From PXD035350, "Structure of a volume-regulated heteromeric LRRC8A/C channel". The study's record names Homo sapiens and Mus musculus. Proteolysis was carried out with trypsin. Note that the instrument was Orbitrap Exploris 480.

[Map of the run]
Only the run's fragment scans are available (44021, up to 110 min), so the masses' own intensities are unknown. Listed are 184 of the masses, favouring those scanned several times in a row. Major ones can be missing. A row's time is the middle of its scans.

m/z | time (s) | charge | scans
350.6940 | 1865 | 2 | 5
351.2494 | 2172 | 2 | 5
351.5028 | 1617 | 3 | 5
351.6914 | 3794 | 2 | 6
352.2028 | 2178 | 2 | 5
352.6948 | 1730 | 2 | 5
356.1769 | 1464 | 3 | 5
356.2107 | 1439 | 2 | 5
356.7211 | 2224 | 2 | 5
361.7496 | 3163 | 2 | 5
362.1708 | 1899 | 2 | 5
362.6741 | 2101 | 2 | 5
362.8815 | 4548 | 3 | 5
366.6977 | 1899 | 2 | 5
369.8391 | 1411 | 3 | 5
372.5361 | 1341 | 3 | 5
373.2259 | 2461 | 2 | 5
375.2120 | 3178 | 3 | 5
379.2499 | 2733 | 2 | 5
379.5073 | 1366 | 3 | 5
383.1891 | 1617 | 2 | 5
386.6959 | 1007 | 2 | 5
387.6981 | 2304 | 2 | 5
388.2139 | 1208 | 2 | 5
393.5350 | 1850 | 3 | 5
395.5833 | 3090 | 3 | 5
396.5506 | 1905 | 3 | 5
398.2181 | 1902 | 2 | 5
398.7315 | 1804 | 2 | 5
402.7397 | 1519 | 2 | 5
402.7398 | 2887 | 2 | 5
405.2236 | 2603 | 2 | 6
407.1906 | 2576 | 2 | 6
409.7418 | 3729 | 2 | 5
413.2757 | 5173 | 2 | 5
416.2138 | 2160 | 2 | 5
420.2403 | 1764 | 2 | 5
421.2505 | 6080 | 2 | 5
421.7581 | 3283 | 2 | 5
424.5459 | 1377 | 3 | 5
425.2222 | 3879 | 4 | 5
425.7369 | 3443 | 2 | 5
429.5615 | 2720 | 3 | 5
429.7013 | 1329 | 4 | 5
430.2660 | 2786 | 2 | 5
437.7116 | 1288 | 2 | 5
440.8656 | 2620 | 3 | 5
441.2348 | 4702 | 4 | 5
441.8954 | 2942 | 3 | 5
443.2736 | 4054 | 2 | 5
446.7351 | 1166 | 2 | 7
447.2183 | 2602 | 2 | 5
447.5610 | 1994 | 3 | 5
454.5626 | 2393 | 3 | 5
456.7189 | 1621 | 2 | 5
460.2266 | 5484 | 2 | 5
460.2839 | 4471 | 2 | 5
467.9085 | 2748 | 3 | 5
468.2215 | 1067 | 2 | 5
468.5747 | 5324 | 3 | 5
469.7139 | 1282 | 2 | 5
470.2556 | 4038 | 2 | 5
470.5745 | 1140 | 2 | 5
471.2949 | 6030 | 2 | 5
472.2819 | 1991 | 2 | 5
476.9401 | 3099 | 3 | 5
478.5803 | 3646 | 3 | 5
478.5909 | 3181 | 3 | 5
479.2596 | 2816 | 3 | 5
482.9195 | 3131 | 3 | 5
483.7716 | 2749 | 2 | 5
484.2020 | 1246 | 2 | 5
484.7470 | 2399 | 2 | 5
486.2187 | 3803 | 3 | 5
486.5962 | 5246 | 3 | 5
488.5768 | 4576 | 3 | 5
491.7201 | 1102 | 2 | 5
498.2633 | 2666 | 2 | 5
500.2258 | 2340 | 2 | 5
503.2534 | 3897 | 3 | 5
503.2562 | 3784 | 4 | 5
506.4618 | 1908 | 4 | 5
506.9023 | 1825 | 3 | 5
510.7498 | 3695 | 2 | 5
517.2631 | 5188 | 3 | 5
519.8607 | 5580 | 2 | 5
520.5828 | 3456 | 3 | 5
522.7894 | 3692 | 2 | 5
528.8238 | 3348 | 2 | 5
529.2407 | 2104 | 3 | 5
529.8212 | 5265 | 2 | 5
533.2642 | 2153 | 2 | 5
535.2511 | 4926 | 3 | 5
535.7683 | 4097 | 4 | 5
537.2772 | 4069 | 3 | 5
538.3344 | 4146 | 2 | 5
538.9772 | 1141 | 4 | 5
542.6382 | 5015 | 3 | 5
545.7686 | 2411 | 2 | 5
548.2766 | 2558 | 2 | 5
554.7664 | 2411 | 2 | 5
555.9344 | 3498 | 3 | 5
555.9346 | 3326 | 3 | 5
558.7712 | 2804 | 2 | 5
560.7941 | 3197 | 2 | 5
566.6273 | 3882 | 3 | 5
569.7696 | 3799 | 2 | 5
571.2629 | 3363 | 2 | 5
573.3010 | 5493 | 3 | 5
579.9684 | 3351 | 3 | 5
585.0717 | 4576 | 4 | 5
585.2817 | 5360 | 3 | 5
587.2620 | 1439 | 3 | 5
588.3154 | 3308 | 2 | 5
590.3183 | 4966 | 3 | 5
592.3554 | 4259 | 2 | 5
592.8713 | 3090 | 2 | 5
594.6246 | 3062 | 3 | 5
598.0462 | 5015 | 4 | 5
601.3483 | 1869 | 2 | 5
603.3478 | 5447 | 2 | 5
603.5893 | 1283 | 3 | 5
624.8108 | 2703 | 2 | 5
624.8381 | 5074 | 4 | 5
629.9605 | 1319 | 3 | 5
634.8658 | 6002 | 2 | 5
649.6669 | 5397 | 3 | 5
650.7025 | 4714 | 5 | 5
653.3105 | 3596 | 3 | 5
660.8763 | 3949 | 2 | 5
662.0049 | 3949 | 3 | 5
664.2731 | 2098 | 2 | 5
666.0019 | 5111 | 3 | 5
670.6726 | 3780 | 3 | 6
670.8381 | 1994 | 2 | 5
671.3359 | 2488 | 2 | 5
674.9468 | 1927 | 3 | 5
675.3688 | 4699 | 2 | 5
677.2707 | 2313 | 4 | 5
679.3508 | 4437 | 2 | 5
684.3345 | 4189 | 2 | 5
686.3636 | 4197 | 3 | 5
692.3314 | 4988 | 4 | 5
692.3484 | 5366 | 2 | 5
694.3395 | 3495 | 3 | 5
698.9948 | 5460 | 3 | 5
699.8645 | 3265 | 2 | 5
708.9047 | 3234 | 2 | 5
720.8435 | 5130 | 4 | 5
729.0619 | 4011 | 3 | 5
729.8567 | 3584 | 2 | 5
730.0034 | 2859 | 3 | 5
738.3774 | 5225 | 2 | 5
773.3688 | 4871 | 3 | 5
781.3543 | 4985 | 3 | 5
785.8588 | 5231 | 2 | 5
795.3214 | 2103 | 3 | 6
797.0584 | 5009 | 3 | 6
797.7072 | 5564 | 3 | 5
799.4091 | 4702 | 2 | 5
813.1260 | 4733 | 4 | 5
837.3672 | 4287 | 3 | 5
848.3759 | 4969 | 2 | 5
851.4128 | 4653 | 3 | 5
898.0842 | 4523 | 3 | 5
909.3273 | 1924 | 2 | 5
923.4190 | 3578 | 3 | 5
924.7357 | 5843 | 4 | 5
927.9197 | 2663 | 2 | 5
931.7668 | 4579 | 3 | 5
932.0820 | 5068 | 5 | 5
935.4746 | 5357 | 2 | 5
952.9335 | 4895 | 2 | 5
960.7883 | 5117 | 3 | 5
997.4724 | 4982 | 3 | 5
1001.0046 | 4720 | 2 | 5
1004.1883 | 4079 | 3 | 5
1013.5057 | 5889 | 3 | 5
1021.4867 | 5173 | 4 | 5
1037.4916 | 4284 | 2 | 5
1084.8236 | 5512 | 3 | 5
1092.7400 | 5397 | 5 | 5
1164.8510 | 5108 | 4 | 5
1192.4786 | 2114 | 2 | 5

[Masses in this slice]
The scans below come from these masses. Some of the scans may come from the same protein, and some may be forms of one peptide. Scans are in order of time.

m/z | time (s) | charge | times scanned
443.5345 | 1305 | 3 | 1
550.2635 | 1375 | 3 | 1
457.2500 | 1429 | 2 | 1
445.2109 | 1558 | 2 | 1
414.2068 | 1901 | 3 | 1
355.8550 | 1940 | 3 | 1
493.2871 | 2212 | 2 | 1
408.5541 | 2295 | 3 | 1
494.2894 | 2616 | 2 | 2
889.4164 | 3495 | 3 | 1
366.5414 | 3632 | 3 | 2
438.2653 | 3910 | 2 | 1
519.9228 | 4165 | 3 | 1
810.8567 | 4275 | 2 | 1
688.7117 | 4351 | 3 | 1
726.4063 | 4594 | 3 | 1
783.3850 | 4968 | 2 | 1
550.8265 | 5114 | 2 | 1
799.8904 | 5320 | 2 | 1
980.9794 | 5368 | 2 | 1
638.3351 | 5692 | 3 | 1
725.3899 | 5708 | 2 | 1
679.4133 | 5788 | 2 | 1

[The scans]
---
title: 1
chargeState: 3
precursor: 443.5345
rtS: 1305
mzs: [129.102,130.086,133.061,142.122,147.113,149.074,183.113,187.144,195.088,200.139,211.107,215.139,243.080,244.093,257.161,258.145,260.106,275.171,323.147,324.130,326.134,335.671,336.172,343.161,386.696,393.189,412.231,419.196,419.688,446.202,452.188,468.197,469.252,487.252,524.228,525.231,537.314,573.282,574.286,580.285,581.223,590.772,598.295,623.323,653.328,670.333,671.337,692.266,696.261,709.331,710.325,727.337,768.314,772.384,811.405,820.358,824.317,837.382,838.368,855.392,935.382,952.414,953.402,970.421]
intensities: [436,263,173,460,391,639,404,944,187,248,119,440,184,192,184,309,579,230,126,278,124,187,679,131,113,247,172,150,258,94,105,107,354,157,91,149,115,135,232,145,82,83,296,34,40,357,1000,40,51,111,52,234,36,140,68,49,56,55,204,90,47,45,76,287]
Best hit: MQVDQEEGHQK
Reliability: near certain, 99%
Alternatives: none in contention
Source protein: Heat shock 70 kDa protein 4L (HSPA4L, O95757)
What each peak is: y1 (147.113); y2 (275.171); y3 (412.231); y4 (469.252); y5 (598.295); y6 (727.337); y7 (855.392); y8 (970.421); b2 (260.106); y1-H2O (129.102); y1-NH3 (130.086); y2-H2O (257.161); y2-NH3 (258.145); y5-H2O (580.285); y6-H2O (709.331); y7-H2O (837.382); y7-NH3 (838.368); y7-H2O 2+ (419.196); y7-NH3 2+ (419.688); y8-H2O (952.414); y8-NH3 (953.402); b2-NH3 (243.080); internal GHQ (323.147); internal EGH (324.130); internal QVD (343.161); internal EGHQ (452.188)

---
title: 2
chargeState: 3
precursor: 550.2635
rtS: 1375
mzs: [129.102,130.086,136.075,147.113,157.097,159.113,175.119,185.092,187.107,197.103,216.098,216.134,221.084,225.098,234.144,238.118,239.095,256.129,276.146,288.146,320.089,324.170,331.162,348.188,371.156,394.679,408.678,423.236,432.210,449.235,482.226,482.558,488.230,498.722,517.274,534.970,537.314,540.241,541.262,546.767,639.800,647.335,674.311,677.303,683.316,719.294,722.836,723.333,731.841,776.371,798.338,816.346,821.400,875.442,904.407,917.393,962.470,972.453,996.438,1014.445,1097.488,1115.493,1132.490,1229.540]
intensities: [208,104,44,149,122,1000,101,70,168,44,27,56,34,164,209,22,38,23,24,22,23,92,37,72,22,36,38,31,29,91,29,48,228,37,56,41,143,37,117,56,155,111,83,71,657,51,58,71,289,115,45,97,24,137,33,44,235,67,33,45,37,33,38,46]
Best hit: SVPSADRDSSPTTNSK
Reliability: near certain, 99%
Alternatives: none in contention
Source protein: Eukaryotic translation initiation factor 4E transporter (EIF4ENIF1, Q9NRA8)
What each peak is: y1 (147.113); y2 (234.144); y3 (348.188); y4 (449.235); y6 (647.335); y6 2+ (324.170); y8 (821.400); y10 2+ (546.767); y12 2+ (639.800); y13 2+ (683.316); y14 2+ (731.841); y14 3+ (488.230); b2 (187.107); y1-H2O (129.102); y1-NH3 (130.086); y2-H2O (216.134); y3-NH3 (331.162); y4-NH3 (432.210); y13-H2O 2+ (674.311); y14-H2O 2+ (722.836); y14-NH3 2+ (723.333); a2 (159.113); internal PS-CO (157.097); internal PS (185.092); internal TN (216.098); internal PSA-H2O (238.118); internal PSA (256.129); internal PSAD (371.156)

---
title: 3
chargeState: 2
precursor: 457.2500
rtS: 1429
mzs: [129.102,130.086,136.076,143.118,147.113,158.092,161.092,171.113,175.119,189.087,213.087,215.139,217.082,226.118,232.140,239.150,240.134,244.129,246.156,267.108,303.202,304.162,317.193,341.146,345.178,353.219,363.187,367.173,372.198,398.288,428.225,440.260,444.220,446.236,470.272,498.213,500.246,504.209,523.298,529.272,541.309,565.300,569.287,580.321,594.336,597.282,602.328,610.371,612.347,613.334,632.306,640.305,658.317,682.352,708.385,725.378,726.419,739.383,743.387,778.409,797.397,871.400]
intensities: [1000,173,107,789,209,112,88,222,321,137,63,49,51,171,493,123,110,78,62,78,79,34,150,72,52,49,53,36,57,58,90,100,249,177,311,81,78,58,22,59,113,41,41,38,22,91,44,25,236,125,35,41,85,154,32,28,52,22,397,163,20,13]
Best hit: AVMATHGVK
Reliability: near certain, 99%
Alternatives: none in contention
Source protein: DNA-directed RNA polymerase III subunit RPC1 (POLR3A, O14802)
What each peak is: y1 (147.113); y3 (303.202); y4 (440.260); y5 (541.309); y6 (612.347); y7 (743.387); y7 2+ (372.198); b2 (171.113); y1-H2O (129.102); y1-NH3 (130.086); y5-H2O (523.298); y6-H2O (594.336); y7-H2O (725.378); a2 (143.118); internal ATHG (367.173)
Likely interfering peptide: STILHESK (2+, m/z 457.75): b2 (189.087); y3 (363.187); y4 (500.246); y5 (613.334); y6 (726.419)

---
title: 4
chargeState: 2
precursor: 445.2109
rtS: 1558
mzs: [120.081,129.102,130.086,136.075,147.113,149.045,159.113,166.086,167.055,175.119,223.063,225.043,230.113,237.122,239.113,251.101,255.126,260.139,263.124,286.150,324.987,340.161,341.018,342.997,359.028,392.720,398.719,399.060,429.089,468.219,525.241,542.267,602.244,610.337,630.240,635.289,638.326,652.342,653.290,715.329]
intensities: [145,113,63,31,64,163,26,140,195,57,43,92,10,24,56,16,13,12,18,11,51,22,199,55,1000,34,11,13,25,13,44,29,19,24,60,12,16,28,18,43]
Best hit: THTQGQAF
Reliability: very likely, 95%
Alternatives: none in contention
Source protein: 116 kDa U5 small nuclear ribonucleoprotein component (EFTUD2, Q15029)
What each peak is: y1 (166.086); y2 (237.122); b2 (239.113); b3 (340.161); b4 (468.219); b5 (525.241); b5 2+ (263.124); b6-H2O (635.289); F immonium (120.081)

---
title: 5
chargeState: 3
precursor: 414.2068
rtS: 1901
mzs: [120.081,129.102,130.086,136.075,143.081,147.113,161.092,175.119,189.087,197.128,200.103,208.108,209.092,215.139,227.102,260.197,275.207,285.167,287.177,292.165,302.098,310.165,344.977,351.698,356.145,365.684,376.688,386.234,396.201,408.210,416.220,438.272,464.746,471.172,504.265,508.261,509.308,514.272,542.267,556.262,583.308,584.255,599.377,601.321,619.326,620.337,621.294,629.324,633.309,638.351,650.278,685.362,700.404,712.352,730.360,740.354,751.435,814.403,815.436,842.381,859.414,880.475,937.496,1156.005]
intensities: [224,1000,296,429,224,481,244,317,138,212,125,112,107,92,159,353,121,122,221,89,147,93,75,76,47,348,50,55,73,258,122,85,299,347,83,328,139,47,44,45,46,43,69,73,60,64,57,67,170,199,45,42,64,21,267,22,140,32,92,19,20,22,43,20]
Best hit: STDGEIEAYKK
Reliability: near certain, 99%
Alternatives: none in contention
Source protein: Coiled-coil domain-containing protein 40 (CCDC40, Q4G0X9)
What each peak is: y1 (147.113); y2 (275.207); y3 (438.272); y4 (509.308); y5 (638.351); y6 (751.435); y7 (880.475); y8 (937.496); b2 (189.087); y1-H2O (129.102); y1-NH3 (130.086); y5-H2O (620.337); a2 (161.092); internal DGE (302.098); Y immonium (136.075)

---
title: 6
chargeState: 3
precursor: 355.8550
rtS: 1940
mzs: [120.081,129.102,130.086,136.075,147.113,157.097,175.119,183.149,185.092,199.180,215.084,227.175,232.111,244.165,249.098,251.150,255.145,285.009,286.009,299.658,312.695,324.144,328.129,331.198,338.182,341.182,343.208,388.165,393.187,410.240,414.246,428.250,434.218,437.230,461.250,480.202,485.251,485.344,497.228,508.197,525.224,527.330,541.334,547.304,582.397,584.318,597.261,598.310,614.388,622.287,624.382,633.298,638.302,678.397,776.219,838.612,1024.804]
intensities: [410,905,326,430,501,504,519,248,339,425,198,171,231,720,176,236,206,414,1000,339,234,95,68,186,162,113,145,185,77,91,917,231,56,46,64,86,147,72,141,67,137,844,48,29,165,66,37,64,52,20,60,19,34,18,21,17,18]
Best hit: C[Carbamidomethyl]VQHIPSPK
Reliability: near certain, 99%
Alternatives: none in contention
Source protein: 116 kDa U5 small nuclear ribonucleoprotein component (EFTUD2, Q15029)
What each peak is: y1 (147.113); y2 (244.165); y3 (331.198); y4 (428.250); y5 (541.334); y6 (678.397); b3 (388.165); b4 (525.224); b5 (638.302); y1-H2O (129.102); y1-NH3 (130.086); y3-H2O 2+ (157.097); y4-H2O (410.240); b4-NH3 (508.197); a2 (232.111); a4 (497.228)

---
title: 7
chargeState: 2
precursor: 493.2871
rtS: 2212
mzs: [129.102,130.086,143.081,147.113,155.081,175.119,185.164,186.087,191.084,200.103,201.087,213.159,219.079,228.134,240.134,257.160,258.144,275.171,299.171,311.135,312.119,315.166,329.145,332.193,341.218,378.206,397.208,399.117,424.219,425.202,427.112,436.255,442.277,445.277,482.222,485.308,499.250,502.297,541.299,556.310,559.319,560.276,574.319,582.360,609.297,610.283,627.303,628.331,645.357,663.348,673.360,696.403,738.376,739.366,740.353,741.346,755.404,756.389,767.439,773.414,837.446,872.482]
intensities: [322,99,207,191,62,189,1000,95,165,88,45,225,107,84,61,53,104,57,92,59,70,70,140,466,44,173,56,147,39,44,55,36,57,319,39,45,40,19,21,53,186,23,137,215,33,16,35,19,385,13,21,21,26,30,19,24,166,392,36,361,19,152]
Best hit: IVQAEIGQK
Reliability: near certain, 99%
Alternatives: none in contention
Source protein: Catenin delta-1 (CTNND1, O60716)
What each peak is: y1 (147.113); y2 (275.171); y3 (332.193); y4 (445.277); y5 (574.319); y6 (645.357); y7 (773.414); y8 (872.482); b2 (213.159); b3 (341.218); b5 (541.299); y1-H2O (129.102); y1-NH3 (130.086); y2-H2O (257.160); y2-NH3 (258.144); y3-NH3 (315.166); y5-H2O (556.310); y6-NH3 (628.331); y7-H2O (755.404); y7-NH3 (756.389); y7-H2O 2+ (378.206); a2 (185.164); internal GQ (186.087); internal QA (200.103); internal AE (201.087); internal VQ (228.134); internal VQA (299.171); internal QAE-H2O (311.135); internal QAE (329.145)

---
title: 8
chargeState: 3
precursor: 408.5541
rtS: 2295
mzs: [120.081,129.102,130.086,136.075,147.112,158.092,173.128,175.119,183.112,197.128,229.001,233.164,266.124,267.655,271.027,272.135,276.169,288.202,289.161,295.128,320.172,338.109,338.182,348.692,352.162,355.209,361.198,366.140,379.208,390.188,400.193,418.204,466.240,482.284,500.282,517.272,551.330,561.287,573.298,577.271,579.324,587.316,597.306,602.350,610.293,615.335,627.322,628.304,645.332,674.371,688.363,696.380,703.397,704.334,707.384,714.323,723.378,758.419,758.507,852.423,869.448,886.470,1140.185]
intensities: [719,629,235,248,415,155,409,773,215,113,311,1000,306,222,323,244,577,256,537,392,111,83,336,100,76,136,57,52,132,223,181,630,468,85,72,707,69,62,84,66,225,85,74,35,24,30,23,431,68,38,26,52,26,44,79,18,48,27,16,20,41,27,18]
Best hit: SLHQLQVENR
Reliability: near certain, 99%
Alternatives: none in contention
Source protein: Protein AF-10 (MLLT10, P55197)
What each peak is: y1 (175.119); y2 (289.161); y3 (418.204); y4 (517.272); y5 (645.332); y6 (758.419); y7 (886.470); b3 (338.182); b4 (466.240); b5 (579.324); b6 (707.384); y1-NH3 (158.092); y2-NH3 (272.135); y3-H2O (400.193); y5-H2O (627.322); y5-NH3 (628.304); y7-NH3 (869.448); b2-H2O (183.112); b3-H2O (320.172); a2 (173.128); a5 (551.330); internal HQ (266.124); internal LHQ (379.208)

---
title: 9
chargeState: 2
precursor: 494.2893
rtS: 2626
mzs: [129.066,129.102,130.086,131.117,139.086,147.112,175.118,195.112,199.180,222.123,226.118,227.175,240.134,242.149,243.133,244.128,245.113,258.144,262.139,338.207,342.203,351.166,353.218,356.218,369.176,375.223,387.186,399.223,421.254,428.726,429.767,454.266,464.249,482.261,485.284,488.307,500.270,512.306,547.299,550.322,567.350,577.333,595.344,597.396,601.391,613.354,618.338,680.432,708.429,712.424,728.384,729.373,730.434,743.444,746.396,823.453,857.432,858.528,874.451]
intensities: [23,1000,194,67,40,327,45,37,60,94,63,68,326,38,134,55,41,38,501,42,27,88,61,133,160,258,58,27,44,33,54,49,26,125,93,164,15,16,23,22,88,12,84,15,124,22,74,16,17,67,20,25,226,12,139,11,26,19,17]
Best hit: EKELLIDK
Reliability: very likely, 90%
Alternatives: none in contention
What each peak is: y1 (147.112); y2 (262.139); y3 (375.223); y4 (488.307); y5 (601.391); y6 (730.434); y7 (858.528); y7 2+ (429.767); b2 (258.144); b3 (387.186); b4 (500.270); b5 (613.354); y1-H2O (129.102); y1-NH3 (130.086); y2-H2O (244.128); y2-NH3 (245.113); y6-H2O (712.424); y7-NH3 2+ (421.254); b2-H2O (240.134); b3-H2O (369.176); b4-H2O (482.261); b5-H2O (595.344); b6-H2O (708.429); b7-H2O (823.453); p-H2O 2+ (485.284); internal LL-CO (199.180); internal LL (227.175); internal EL (243.133); internal ELL-H2O (338.207); internal LID (342.203); internal ELL (356.218)

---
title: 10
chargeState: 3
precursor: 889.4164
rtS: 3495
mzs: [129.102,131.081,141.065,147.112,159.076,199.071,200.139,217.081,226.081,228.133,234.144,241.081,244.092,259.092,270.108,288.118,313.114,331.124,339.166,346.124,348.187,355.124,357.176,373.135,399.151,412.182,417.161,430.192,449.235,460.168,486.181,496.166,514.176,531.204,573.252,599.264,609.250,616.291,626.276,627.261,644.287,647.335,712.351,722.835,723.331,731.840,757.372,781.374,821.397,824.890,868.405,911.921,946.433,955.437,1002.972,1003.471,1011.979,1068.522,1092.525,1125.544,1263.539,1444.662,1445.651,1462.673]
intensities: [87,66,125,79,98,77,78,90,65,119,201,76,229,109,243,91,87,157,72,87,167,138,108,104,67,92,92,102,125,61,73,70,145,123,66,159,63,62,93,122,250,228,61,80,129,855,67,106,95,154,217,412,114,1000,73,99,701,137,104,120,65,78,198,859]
Compared with scan 2, the neutral mass is about 1017.46 Da heavier. The peaks in common include scan 2's y1, y2, y3, y4, y6, y8 and y14 2+.
Best hit: ASEENLLSSSSVPSADRDSSPTTNSK
Reliability: near certain, 99%
Alternatives: none in contention
Source protein: Eukaryotic translation initiation factor 4E transporter (EIF4ENIF1, Q9NRA8)
What each peak is: y1 (147.112); y2 (234.144); y3 (348.187); y4 (449.235); y6 (647.335); y8 (821.397); y10 (1092.525); y14 (1462.673); y14 2+ (731.840); y15 2+ (781.374); y16 2+ (824.890); y17 2+ (868.405); y18 2+ (911.921); y19 2+ (955.437); y20 2+ (1011.979); y21 2+ (1068.522); y22 2+ (1125.544); b2 (159.076); b3 (288.118); b4 (417.161); b5 (531.204); b6 (644.287); b7 (757.372); y1-H2O (129.102); y14-H2O (1444.662); y14-NH3 (1445.651); y14-H2O 2+ (722.835); y14-NH3 2+ (723.331); y19-H2O 2+ (946.433); y20-H2O 2+ (1002.972); y20-NH3 2+ (1003.471); b2-H2O (141.065); b3-H2O (270.108); b4-H2O (399.151); b5-NH3 (514.176); b6-H2O (626.276); b6-NH3 (627.261); a2 (131.081); a6 (616.291); internal SE-H2O (199.071); internal NL-CO (200.139); internal SE (217.081); internal EN-H2O (226.081); internal NL (228.133); internal EE-H2O (241.081); internal EN (244.092); internal EE (259.092); internal ENL-H2O (339.166); internal SEE (346.124); internal EEN-H2O (355.124); internal ENL (357.176); internal EEN (373.135); internal SEEN (460.168)

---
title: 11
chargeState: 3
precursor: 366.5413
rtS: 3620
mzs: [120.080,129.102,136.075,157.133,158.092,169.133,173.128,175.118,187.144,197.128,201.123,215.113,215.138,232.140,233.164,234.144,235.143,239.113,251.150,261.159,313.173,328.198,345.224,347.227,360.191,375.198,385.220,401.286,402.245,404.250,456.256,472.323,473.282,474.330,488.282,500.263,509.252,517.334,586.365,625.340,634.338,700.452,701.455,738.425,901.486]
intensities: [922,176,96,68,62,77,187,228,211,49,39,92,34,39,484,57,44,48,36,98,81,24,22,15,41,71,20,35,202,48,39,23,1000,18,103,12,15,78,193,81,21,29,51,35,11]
Best hit: [Gln->pyro-Glu]-QVPGFLQLGR
Reliability: near certain, 99%
Alternatives: none in contention
Source protein: Oxysterols receptor LXR-beta (NR1H2, P55055)
What each peak is: y1 (175.118); y2 (232.140); y3 (345.224); y4 (473.282); y5 (586.365); y1-NH3 (158.092); y2-NH3 (215.113); y3-NH3 (328.198); y4-NH3 (456.256); internal VP-CO (169.133); internal VP (197.128); internal FL-CO (233.164); internal FL (261.159); F immonium (120.080)

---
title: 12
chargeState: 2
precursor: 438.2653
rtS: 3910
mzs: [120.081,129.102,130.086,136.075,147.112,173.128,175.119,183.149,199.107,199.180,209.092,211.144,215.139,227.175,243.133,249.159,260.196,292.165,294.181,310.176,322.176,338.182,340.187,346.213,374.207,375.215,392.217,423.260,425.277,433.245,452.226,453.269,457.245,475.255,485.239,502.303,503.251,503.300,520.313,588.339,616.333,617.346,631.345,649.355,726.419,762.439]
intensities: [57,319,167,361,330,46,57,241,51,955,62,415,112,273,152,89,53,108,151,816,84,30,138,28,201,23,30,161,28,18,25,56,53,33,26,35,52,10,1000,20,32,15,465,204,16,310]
Best hit: ILEPLYK
Reliability: near certain, 99%
Alternatives: none in contention
Source protein: 116 kDa U5 small nuclear ribonucleoprotein component (EFTUD2, Q15029)
What each peak is: y1 (147.112); y2 (310.176); y3 (423.260); y4 (520.313); y5 (649.355); y6 (762.439); b2 (227.175); b4 (453.269); y1-H2O (129.102); y1-NH3 (130.086); y2-H2O (292.165); y4-H2O (502.303); y5-H2O (631.345); a2 (199.180); a4 (425.277); internal PL-CO (183.149); internal PL (211.144); internal LE-CO (215.139); internal LE (243.133); internal LEP-H2O (322.176); internal LEP (340.187); internal PLY (374.207); internal EPLY (503.251); Y immonium (136.075)

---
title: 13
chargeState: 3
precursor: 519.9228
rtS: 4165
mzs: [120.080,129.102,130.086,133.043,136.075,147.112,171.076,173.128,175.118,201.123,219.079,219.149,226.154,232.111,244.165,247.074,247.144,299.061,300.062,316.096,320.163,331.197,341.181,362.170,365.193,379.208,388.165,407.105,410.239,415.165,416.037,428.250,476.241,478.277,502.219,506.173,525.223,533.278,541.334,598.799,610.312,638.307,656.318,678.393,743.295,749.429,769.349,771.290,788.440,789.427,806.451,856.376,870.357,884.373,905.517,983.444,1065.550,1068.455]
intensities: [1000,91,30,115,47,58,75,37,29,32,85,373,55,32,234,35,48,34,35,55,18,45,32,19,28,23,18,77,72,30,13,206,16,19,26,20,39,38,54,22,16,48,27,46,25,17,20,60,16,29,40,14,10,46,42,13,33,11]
Compared with scan 6, the neutral mass is about 492.20 Da heavier. Shared peaks include scan 6's y1, y2, y3, y4, y5 and y6.
Best hit: FVDMC[Carbamidomethyl]VQHIPSPK
Reliability: near certain, 99%
Alternatives: none in contention
Source protein: 116 kDa U5 small nuclear ribonucleoprotein component (EFTUD2, Q15029)
What each peak is: y1 (147.112); y2 (244.165); y3 (331.197); y4 (428.250); y5 (541.334); y6 (678.393); y7 (806.451); y8 (905.517); y9 (1065.550); y9 2+ (533.278); y10 2+ (598.799); y11 2+ (656.318); b2 (247.144); b3 (362.170); y1-H2O (129.102); y1-NH3 (130.086); y2-H2O (226.154); y4-H2O (410.239); y7-H2O (788.440); y7-NH3 (789.427); a2 (219.149); internal DM-CO (219.079); internal DM (247.074); internal VQH (365.193); internal QHI (379.208); internal C[Carbamidomethyl]VQ (388.165); internal DMC[Carbamidomethyl] (407.105); internal VQHI (478.277); internal VDMC[Carbamidomethyl] (506.173); internal C[Carbamidomethyl]VQH (525.223); F immonium (120.080); C(cam) immonium (133.043)

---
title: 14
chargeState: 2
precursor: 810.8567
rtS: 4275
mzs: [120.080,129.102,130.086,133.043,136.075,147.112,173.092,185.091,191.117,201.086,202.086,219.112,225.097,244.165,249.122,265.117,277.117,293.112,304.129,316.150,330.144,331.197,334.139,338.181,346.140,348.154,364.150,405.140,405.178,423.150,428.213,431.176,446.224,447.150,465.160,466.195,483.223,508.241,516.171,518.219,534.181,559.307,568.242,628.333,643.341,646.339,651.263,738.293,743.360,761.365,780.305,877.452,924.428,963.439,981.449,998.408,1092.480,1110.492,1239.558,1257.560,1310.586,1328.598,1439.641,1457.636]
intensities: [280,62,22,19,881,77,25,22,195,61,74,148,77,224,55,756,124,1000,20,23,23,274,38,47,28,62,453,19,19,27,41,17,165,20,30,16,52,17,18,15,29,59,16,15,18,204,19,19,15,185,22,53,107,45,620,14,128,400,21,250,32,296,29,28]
Best hit: YEAFEGYDSIDSPK
Reliability: near certain, 99%
Alternatives: none in contention
Source protein: 26S proteasome non-ATPase regulatory subunit 11 (PSMD11, O00231)
What each peak is: y1 (147.112); y2 (244.165); y3 (331.197); y4 (446.224); y5 (559.307); y6 (646.339); y7 (761.365); y8 (924.428); y9 (981.449); y10 (1110.492); y11 (1257.560); y12 (1328.598); y13 (1457.636); b2 (293.112); b3 (364.150); y1-H2O (129.102); y1-NH3 (130.086); y4-H2O (428.213); y6-H2O (628.333); y7-H2O (743.360); y9-H2O (963.439); y10-H2O (1092.480); y11-H2O (1239.558); y12-H2O (1310.586); y13-H2O (1439.641); b3-H2O (346.140); a2 (265.117); internal EA-CO (173.092); internal SP (185.091); internal AF-CO (191.117); internal EA (201.086); internal AF (219.112); internal FE-CO (249.122); internal FE (277.117); internal DSI (316.150); internal EAF-H2O (330.144); internal FEG (334.139); internal EAF (348.154); internal AFEG (405.178); internal GYDS (423.150); internal DSID (431.176); internal EGYD (465.160); F immonium (120.080); Y immonium (136.075)

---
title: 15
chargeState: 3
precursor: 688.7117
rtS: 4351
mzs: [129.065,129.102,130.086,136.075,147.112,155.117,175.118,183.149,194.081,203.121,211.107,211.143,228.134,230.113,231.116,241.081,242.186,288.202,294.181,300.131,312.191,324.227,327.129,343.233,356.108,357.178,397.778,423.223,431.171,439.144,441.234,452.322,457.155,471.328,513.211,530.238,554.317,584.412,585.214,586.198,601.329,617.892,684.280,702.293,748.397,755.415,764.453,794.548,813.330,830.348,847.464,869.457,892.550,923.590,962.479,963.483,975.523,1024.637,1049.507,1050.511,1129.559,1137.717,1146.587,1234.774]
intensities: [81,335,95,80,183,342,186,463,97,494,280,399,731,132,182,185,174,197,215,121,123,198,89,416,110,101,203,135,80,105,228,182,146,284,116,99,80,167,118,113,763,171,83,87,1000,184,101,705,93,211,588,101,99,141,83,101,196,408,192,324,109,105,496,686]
Best hit: VQEEDTQPLTEPIIKPVK
Reliability: near certain, 99%
Alternatives: none in contention
Source protein: 116 kDa U5 small nuclear ribonucleoprotein component (EFTUD2, Q15029)
What each peak is: y1 (147.112); y3 (343.233); y4 (471.328); y5 (584.412); y7 (794.548); y7 2+ (397.778); y8 (923.590); y9 (1024.637); y10 (1137.717); y11 (1234.774); y11 2+ (617.892); b2 (228.134); b3 (357.178); b6 (702.293); b7 (830.348); y1-H2O (129.102); y1-NH3 (130.086); b2-NH3 (211.107); b6-H2O (684.280); b7-NH3 (813.330); internal PLT-H2O (294.181); internal PLT (312.191); internal PII (324.227); internal PLTE (441.234); internal PIIK (452.322)

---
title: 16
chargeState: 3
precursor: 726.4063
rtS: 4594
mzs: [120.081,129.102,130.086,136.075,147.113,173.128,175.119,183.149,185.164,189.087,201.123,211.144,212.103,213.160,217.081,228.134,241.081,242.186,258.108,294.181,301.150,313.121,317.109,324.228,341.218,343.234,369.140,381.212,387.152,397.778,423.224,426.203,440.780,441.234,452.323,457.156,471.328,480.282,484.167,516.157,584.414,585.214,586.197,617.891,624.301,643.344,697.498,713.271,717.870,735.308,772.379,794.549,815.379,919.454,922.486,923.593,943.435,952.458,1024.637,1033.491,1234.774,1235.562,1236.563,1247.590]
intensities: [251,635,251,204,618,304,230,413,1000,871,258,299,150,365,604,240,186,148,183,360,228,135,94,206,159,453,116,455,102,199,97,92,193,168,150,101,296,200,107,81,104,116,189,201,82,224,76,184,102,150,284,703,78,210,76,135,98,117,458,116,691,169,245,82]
Relative to scan 15, this peptide measures about 113.08 Da heavier. Shared peaks include that scan's y4, y5, y7, y7 2+, y8, y9, y11 and y11 2+. Moved by the same mass: that scan's b2 to 341.218 (b3 here), b6 to 815.379 (b7 here), b7 to 943.435 (b8 here).
Best hit: IVQEEDTQPLTEPIIKPVK
Reliability: near certain, 99%
Alternatives: none in contention
Source protein: 116 kDa U5 small nuclear ribonucleoprotein component (EFTUD2, Q15029)
What each peak is: y1 (147.113); y3 (343.234); y4 (471.328); y5 (584.414); y6 (697.498); y7 (794.549); y7 2+ (397.778); y8 (923.593); y9 (1024.637); y11 (1234.774); y11 2+ (617.891); b2 (213.160); b3 (341.218); b7 (815.379); b8 (943.435); y1-H2O (129.102); y1-NH3 (130.086); a2 (185.164); internal PII (324.228); internal QEE-H2O (369.140); internal QEE (387.152); internal PLTE (441.234); internal PIIK (452.323)

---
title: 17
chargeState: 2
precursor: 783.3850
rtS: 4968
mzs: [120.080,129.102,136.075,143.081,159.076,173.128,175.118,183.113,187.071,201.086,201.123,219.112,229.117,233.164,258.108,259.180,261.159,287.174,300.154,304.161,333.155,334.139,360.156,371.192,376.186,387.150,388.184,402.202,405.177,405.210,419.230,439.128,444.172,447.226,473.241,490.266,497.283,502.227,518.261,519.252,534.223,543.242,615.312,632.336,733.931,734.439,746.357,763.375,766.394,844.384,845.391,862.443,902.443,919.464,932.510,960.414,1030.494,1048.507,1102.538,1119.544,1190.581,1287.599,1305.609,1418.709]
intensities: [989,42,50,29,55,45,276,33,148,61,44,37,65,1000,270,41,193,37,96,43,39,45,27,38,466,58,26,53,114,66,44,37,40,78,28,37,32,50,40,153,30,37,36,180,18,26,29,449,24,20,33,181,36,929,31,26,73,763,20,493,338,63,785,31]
Best hit: FIDAAEGVMLNTER
Reliability: near certain, 99%
Alternatives: none in contention
Source protein: 116 kDa U5 small nuclear ribonucleoprotein component (EFTUD2, Q15029)
What each peak is: y1 (175.118); y2 (304.161); y3 (405.210); y4 (519.252); y5 (632.336); y6 (763.375); y7 (862.443); y8 (919.464); y9 (1048.507); y10 (1119.544); y11 (1190.581); y12 (1305.609); b2 (261.159); b3 (376.186); b4 (447.226); b5 (518.261); y3-NH3 (388.184); y4-NH3 (502.227); y5-NH3 (615.312); y8-NH3 (902.443); y9-H2O (1030.494); y12-H2O (1287.599); a2 (233.164); a4 (419.230); a5 (490.266); internal AA (143.081); internal DA-CO (159.076); internal DA (187.071); internal AE (201.086); internal ID-CO (201.123); internal ID (229.117); internal DAA (258.108); internal IDA (300.154); internal IDAA (371.192); internal DAAE (387.150); F immonium (120.080)

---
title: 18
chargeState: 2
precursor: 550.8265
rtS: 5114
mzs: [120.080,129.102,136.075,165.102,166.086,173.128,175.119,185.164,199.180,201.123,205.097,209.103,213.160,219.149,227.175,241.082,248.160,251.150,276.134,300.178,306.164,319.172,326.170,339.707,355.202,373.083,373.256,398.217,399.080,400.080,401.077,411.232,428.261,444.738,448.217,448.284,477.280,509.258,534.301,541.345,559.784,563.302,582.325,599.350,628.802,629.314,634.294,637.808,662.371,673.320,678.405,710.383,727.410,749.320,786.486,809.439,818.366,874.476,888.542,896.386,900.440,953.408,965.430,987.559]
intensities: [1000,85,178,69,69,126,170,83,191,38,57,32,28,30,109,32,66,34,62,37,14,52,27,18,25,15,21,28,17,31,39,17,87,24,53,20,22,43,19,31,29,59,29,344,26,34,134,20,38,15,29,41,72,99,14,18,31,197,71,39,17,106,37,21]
Best hit: LLFQPEVVR
Reliability: near certain, 99%
Alternatives: none in contention
Source protein: Catenin delta-1 (CTNND1, O60716)
What each peak is: y1 (175.119); y3 (373.256); y5 2+ (300.178); y6 (727.410); y7 (874.476); y8 (987.559); b2 (227.175); b5 (599.350); y6-H2O 2+ (355.202); b5-NH3 (582.325); b6-H2O (710.383); a2 (199.180); internal FQ (276.134); internal PEV (326.170); F immonium (120.080)

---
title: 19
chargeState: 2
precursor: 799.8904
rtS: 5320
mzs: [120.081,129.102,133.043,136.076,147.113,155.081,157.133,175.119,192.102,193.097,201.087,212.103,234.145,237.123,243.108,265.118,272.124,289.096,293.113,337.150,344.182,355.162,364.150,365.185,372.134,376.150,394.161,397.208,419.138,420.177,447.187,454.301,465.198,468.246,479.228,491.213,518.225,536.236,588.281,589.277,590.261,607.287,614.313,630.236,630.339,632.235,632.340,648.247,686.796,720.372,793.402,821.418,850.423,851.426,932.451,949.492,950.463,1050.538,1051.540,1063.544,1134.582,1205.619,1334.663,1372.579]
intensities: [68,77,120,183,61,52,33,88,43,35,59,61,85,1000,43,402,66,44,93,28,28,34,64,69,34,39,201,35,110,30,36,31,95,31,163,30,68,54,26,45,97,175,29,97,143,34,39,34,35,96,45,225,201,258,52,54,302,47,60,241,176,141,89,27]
Best hit: TYEAALETIQNMSK
Reliability: near certain, 99%
Alternatives: none in contention
Source protein: 26S proteasome non-ATPase regulatory subunit 11 (PSMD11, O00231)
What each peak is: y1 (147.113); y2 (234.145); y3 (365.185); y4 (479.228); y5 (607.287); y6 (720.372); y7 (821.418); y8 (950.463); y9 (1063.544); y10 (1134.582); y11 (1205.619); y12 (1334.663); b2 (265.118); b3 (394.161); b4 (465.198); b5 (536.236); y1-H2O (129.102); y5-H2O (589.277); y5-NH3 (590.261); y8-H2O (932.451); b3-H2O (376.150); b4-H2O (447.187); b5-H2O (518.225); a2 (237.123); internal EA (201.087); internal QN (243.108); internal EAA (272.124); internal YE (293.113); internal LET (344.182); internal YEA (364.150); Y immonium (136.076)

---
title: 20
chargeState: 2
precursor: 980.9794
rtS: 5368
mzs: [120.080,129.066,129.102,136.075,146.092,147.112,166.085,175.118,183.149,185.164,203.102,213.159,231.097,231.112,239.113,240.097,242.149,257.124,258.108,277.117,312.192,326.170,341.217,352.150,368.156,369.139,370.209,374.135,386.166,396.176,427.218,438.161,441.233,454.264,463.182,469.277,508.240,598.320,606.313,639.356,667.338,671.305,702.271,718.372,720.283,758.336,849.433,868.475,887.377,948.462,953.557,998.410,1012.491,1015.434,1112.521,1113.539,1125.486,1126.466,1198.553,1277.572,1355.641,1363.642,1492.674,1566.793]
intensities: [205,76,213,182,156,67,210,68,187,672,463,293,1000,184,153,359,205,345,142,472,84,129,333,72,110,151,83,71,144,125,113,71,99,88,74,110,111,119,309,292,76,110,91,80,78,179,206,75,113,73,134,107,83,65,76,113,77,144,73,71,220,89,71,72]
Best hit: unknown

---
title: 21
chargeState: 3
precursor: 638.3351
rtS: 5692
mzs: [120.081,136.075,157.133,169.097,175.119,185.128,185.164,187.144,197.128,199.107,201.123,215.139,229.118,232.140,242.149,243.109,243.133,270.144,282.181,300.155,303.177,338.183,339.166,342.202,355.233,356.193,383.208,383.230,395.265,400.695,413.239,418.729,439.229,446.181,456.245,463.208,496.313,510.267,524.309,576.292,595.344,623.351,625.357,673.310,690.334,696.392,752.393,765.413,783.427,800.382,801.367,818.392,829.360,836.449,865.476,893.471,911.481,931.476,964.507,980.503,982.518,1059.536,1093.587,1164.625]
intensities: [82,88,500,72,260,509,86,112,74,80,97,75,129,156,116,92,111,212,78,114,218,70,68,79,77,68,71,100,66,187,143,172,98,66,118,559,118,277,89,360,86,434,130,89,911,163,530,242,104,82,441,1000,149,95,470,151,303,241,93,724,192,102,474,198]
Best hit: TPAILEASAGAIQNLC[Carbamidomethyl]AGR
Reliability: near certain, 99%
Alternatives: none in contention
Source protein: Catenin delta-1 (CTNND1, O60716)
What each peak is: y1 (175.119); y2 (232.140); y3 (303.177); y4 (463.208); y5 (576.292); y6 (690.334); y7 (818.392); y8 (931.476); y10 (1059.536); b2 (199.107); b3 (270.144); b4 (383.230); b5 (496.313); b6 (625.357); b7 (696.392); b8 (783.427); b10 (911.481); b11 (982.518); y4-NH3 (446.181); y6-NH3 (673.310); y7-NH3 (801.367); b8-H2O (765.413); b9-H2O (836.449); b10-H2O (893.471); b11-H2O (964.507); a3 (242.149); a4 (355.233); internal AI-CO (157.133); internal PA (169.097); internal AI (185.128); internal LE-CO (215.139); internal QN (243.109); internal LE (243.133); internal PAI (282.181); internal IQN (356.193); internal PAIL (395.265); internal PAILE (524.309); internal PAILEA (595.344)

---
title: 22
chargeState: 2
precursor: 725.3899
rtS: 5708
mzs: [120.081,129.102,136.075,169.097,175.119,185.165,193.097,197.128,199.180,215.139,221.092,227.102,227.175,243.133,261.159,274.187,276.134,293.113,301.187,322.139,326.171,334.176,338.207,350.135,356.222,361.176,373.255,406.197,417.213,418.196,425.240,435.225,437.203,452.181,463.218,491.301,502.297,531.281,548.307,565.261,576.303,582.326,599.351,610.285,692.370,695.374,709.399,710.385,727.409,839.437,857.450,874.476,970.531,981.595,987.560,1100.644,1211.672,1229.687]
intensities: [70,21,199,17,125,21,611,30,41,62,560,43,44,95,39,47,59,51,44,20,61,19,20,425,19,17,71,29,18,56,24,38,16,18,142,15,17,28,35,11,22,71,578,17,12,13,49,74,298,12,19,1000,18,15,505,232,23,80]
Relative to scan 18, the neutral mass is about 349.13 Da heavier. Shared peaks include scan 18's y1, y3, y6, y7 and y8. Shifted by that mass: scan 18's b2 to 576.303 (b5 here).
Best hit: GYELLFQPEVVR
Reliability: near certain, 99%
Alternatives: none in contention
Source protein: Catenin delta-1 (CTNND1, O60716)
What each peak is: y1 (175.119); y2 (274.187); y3 (373.255); y4 (502.297); y5 (599.351); y6 (727.409); y7 (874.476); y8 (987.560); y9 (1100.644); y10 (1229.687); b2 (221.092); b3 (350.135); b4 (463.218); b5 (576.303); y5-NH3 (582.326); y6-H2O (709.399); y6-NH3 (710.385); y7-NH3 (857.450); y8-NH3 (970.531); y10-H2O (1211.672); a2 (193.097); a3 (322.139); a4 (435.225); a5 (548.307); internal LL-CO (199.180); internal EL-CO (215.139); internal PE (227.102); internal LL (227.175); internal EL (243.133); internal LF (261.159); internal FQ (276.134); internal YE (293.113); internal PEV (326.171); internal YEL (406.197); internal PEVV (425.240); F immonium (120.081); Y immonium (136.075)

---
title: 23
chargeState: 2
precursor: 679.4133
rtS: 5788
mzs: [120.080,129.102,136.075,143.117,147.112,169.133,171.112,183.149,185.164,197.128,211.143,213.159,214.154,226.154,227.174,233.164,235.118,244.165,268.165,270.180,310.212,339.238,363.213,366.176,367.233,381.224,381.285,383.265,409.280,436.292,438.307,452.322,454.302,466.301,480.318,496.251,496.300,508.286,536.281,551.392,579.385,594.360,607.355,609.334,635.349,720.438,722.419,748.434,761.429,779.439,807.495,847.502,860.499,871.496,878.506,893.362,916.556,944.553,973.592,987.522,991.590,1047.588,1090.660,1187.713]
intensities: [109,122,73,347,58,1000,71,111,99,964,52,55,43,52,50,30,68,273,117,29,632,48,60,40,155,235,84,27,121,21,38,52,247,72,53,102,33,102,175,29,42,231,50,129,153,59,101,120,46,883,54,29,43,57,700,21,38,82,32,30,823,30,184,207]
Best hit: GIPVLVGLLDHPK
Reliability: near certain, 99%
Alternatives: none in contention
Source protein: Catenin delta-1 (CTNND1, O60716)
What each peak is: y1 (147.112); y2 (244.165); y3 (381.224); y4 (496.251); y5 (609.334); y6 (722.419); y7 (779.439); y8 (878.506); y9 (991.590); y9 2+ (496.300); y10 (1090.660); y11 (1187.713); y11 2+ (594.360); b2 (171.112); b3 (268.165); b4 (367.233); b5 (480.318); b6 (579.385); y1-H2O (129.102); y2-H2O (226.154); y3-H2O (363.213); y7-H2O (761.429); y8-H2O (860.499); a2 (143.117); a4 (339.238); a5 (452.322); a6 (551.392); internal PV-CO (169.133); internal IP-CO (183.149); internal VL-CO (185.164); internal PV (197.128); internal IP (211.143); internal VL (213.159); internal LL (227.174); internal HP (235.118); internal LVG (270.180); internal IPV (310.212); internal LDH (366.176); internal LVGL (383.265); internal PVLV (409.280); internal PVLVG (466.301)

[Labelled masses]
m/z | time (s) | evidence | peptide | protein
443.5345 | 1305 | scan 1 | MQVDQEEGHQK | HSPA4L
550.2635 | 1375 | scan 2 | SVPSADRDSSPTTNSK | EIF4ENIF1
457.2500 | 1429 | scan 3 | AVMATHGVK | POLR3A
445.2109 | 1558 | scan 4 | THTQGQAF | EFTUD2
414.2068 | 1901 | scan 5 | STDGEIEAYKK | CCDC40
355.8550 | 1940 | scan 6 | C[Carbamidomethyl]VQHIPSPK | EFTUD2
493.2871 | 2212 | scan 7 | IVQAEIGQK | CTNND1
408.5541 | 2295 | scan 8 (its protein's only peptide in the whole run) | SLHQLQVENR | MLLT10 (rests on one peptide)
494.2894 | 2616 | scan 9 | EKELLIDK | -
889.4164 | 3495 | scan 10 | ASEENLLSSSSVPSADRDSSPTTNSK | EIF4ENIF1
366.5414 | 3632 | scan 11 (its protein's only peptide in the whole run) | [Gln->pyro-Glu]-QVPGFLQLGR | NR1H2 (rests on one peptide)
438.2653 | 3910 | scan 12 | ILEPLYK | EFTUD2
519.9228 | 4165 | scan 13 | FVDMC[Carbamidomethyl]VQHIPSPK | EFTUD2
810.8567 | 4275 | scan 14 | YEAFEGYDSIDSPK | PSMD11
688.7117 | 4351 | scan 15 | VQEEDTQPLTEPIIKPVK | EFTUD2
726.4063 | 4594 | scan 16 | IVQEEDTQPLTEPIIKPVK | EFTUD2
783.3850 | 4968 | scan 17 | FIDAAEGVMLNTER | EFTUD2
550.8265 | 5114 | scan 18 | LLFQPEVVR | CTNND1
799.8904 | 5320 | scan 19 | TYEAALETIQNMSK | PSMD11
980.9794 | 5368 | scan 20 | unassigned | -
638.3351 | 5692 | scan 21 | TPAILEASAGAIQNLC[Carbamidomethyl]AGR | CTNND1
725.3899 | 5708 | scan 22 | GYELLFQPEVVR | CTNND1
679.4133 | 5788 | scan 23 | GIPVLVGLLDHPK | CTNND1

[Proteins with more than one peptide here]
- Scans 2 and 10: 2 peptides of Eukaryotic translation initiation factor 4E transporter (EIF4ENIF1, Q9NRA8). These scans cover residues 733-758 of its 985 residues.
- Scans 4, 6, 12, 13, 15, 16 and 17: 7 peptides of 116 kDa U5 small nuclear ribonucleoprotein component (EFTUD2, Q15029). These scans cover residues 80-98, 228-241, 373-379, 430-442 and 889-896 of its 972 residues.
- Scans 7, 18, 21, 22 and 23: 5 peptides of Catenin delta-1 (CTNND1, O60716). These scans cover residues 409-421, 561-569, 655-666 and 677-695 of its 968 residues.
- Scans 14 and 19: 2 peptides of 26S proteasome non-ATPase regulatory subunit 11 (PSMD11, O00231). These scans cover residues 233-246 and 396-409 of its 422 residues.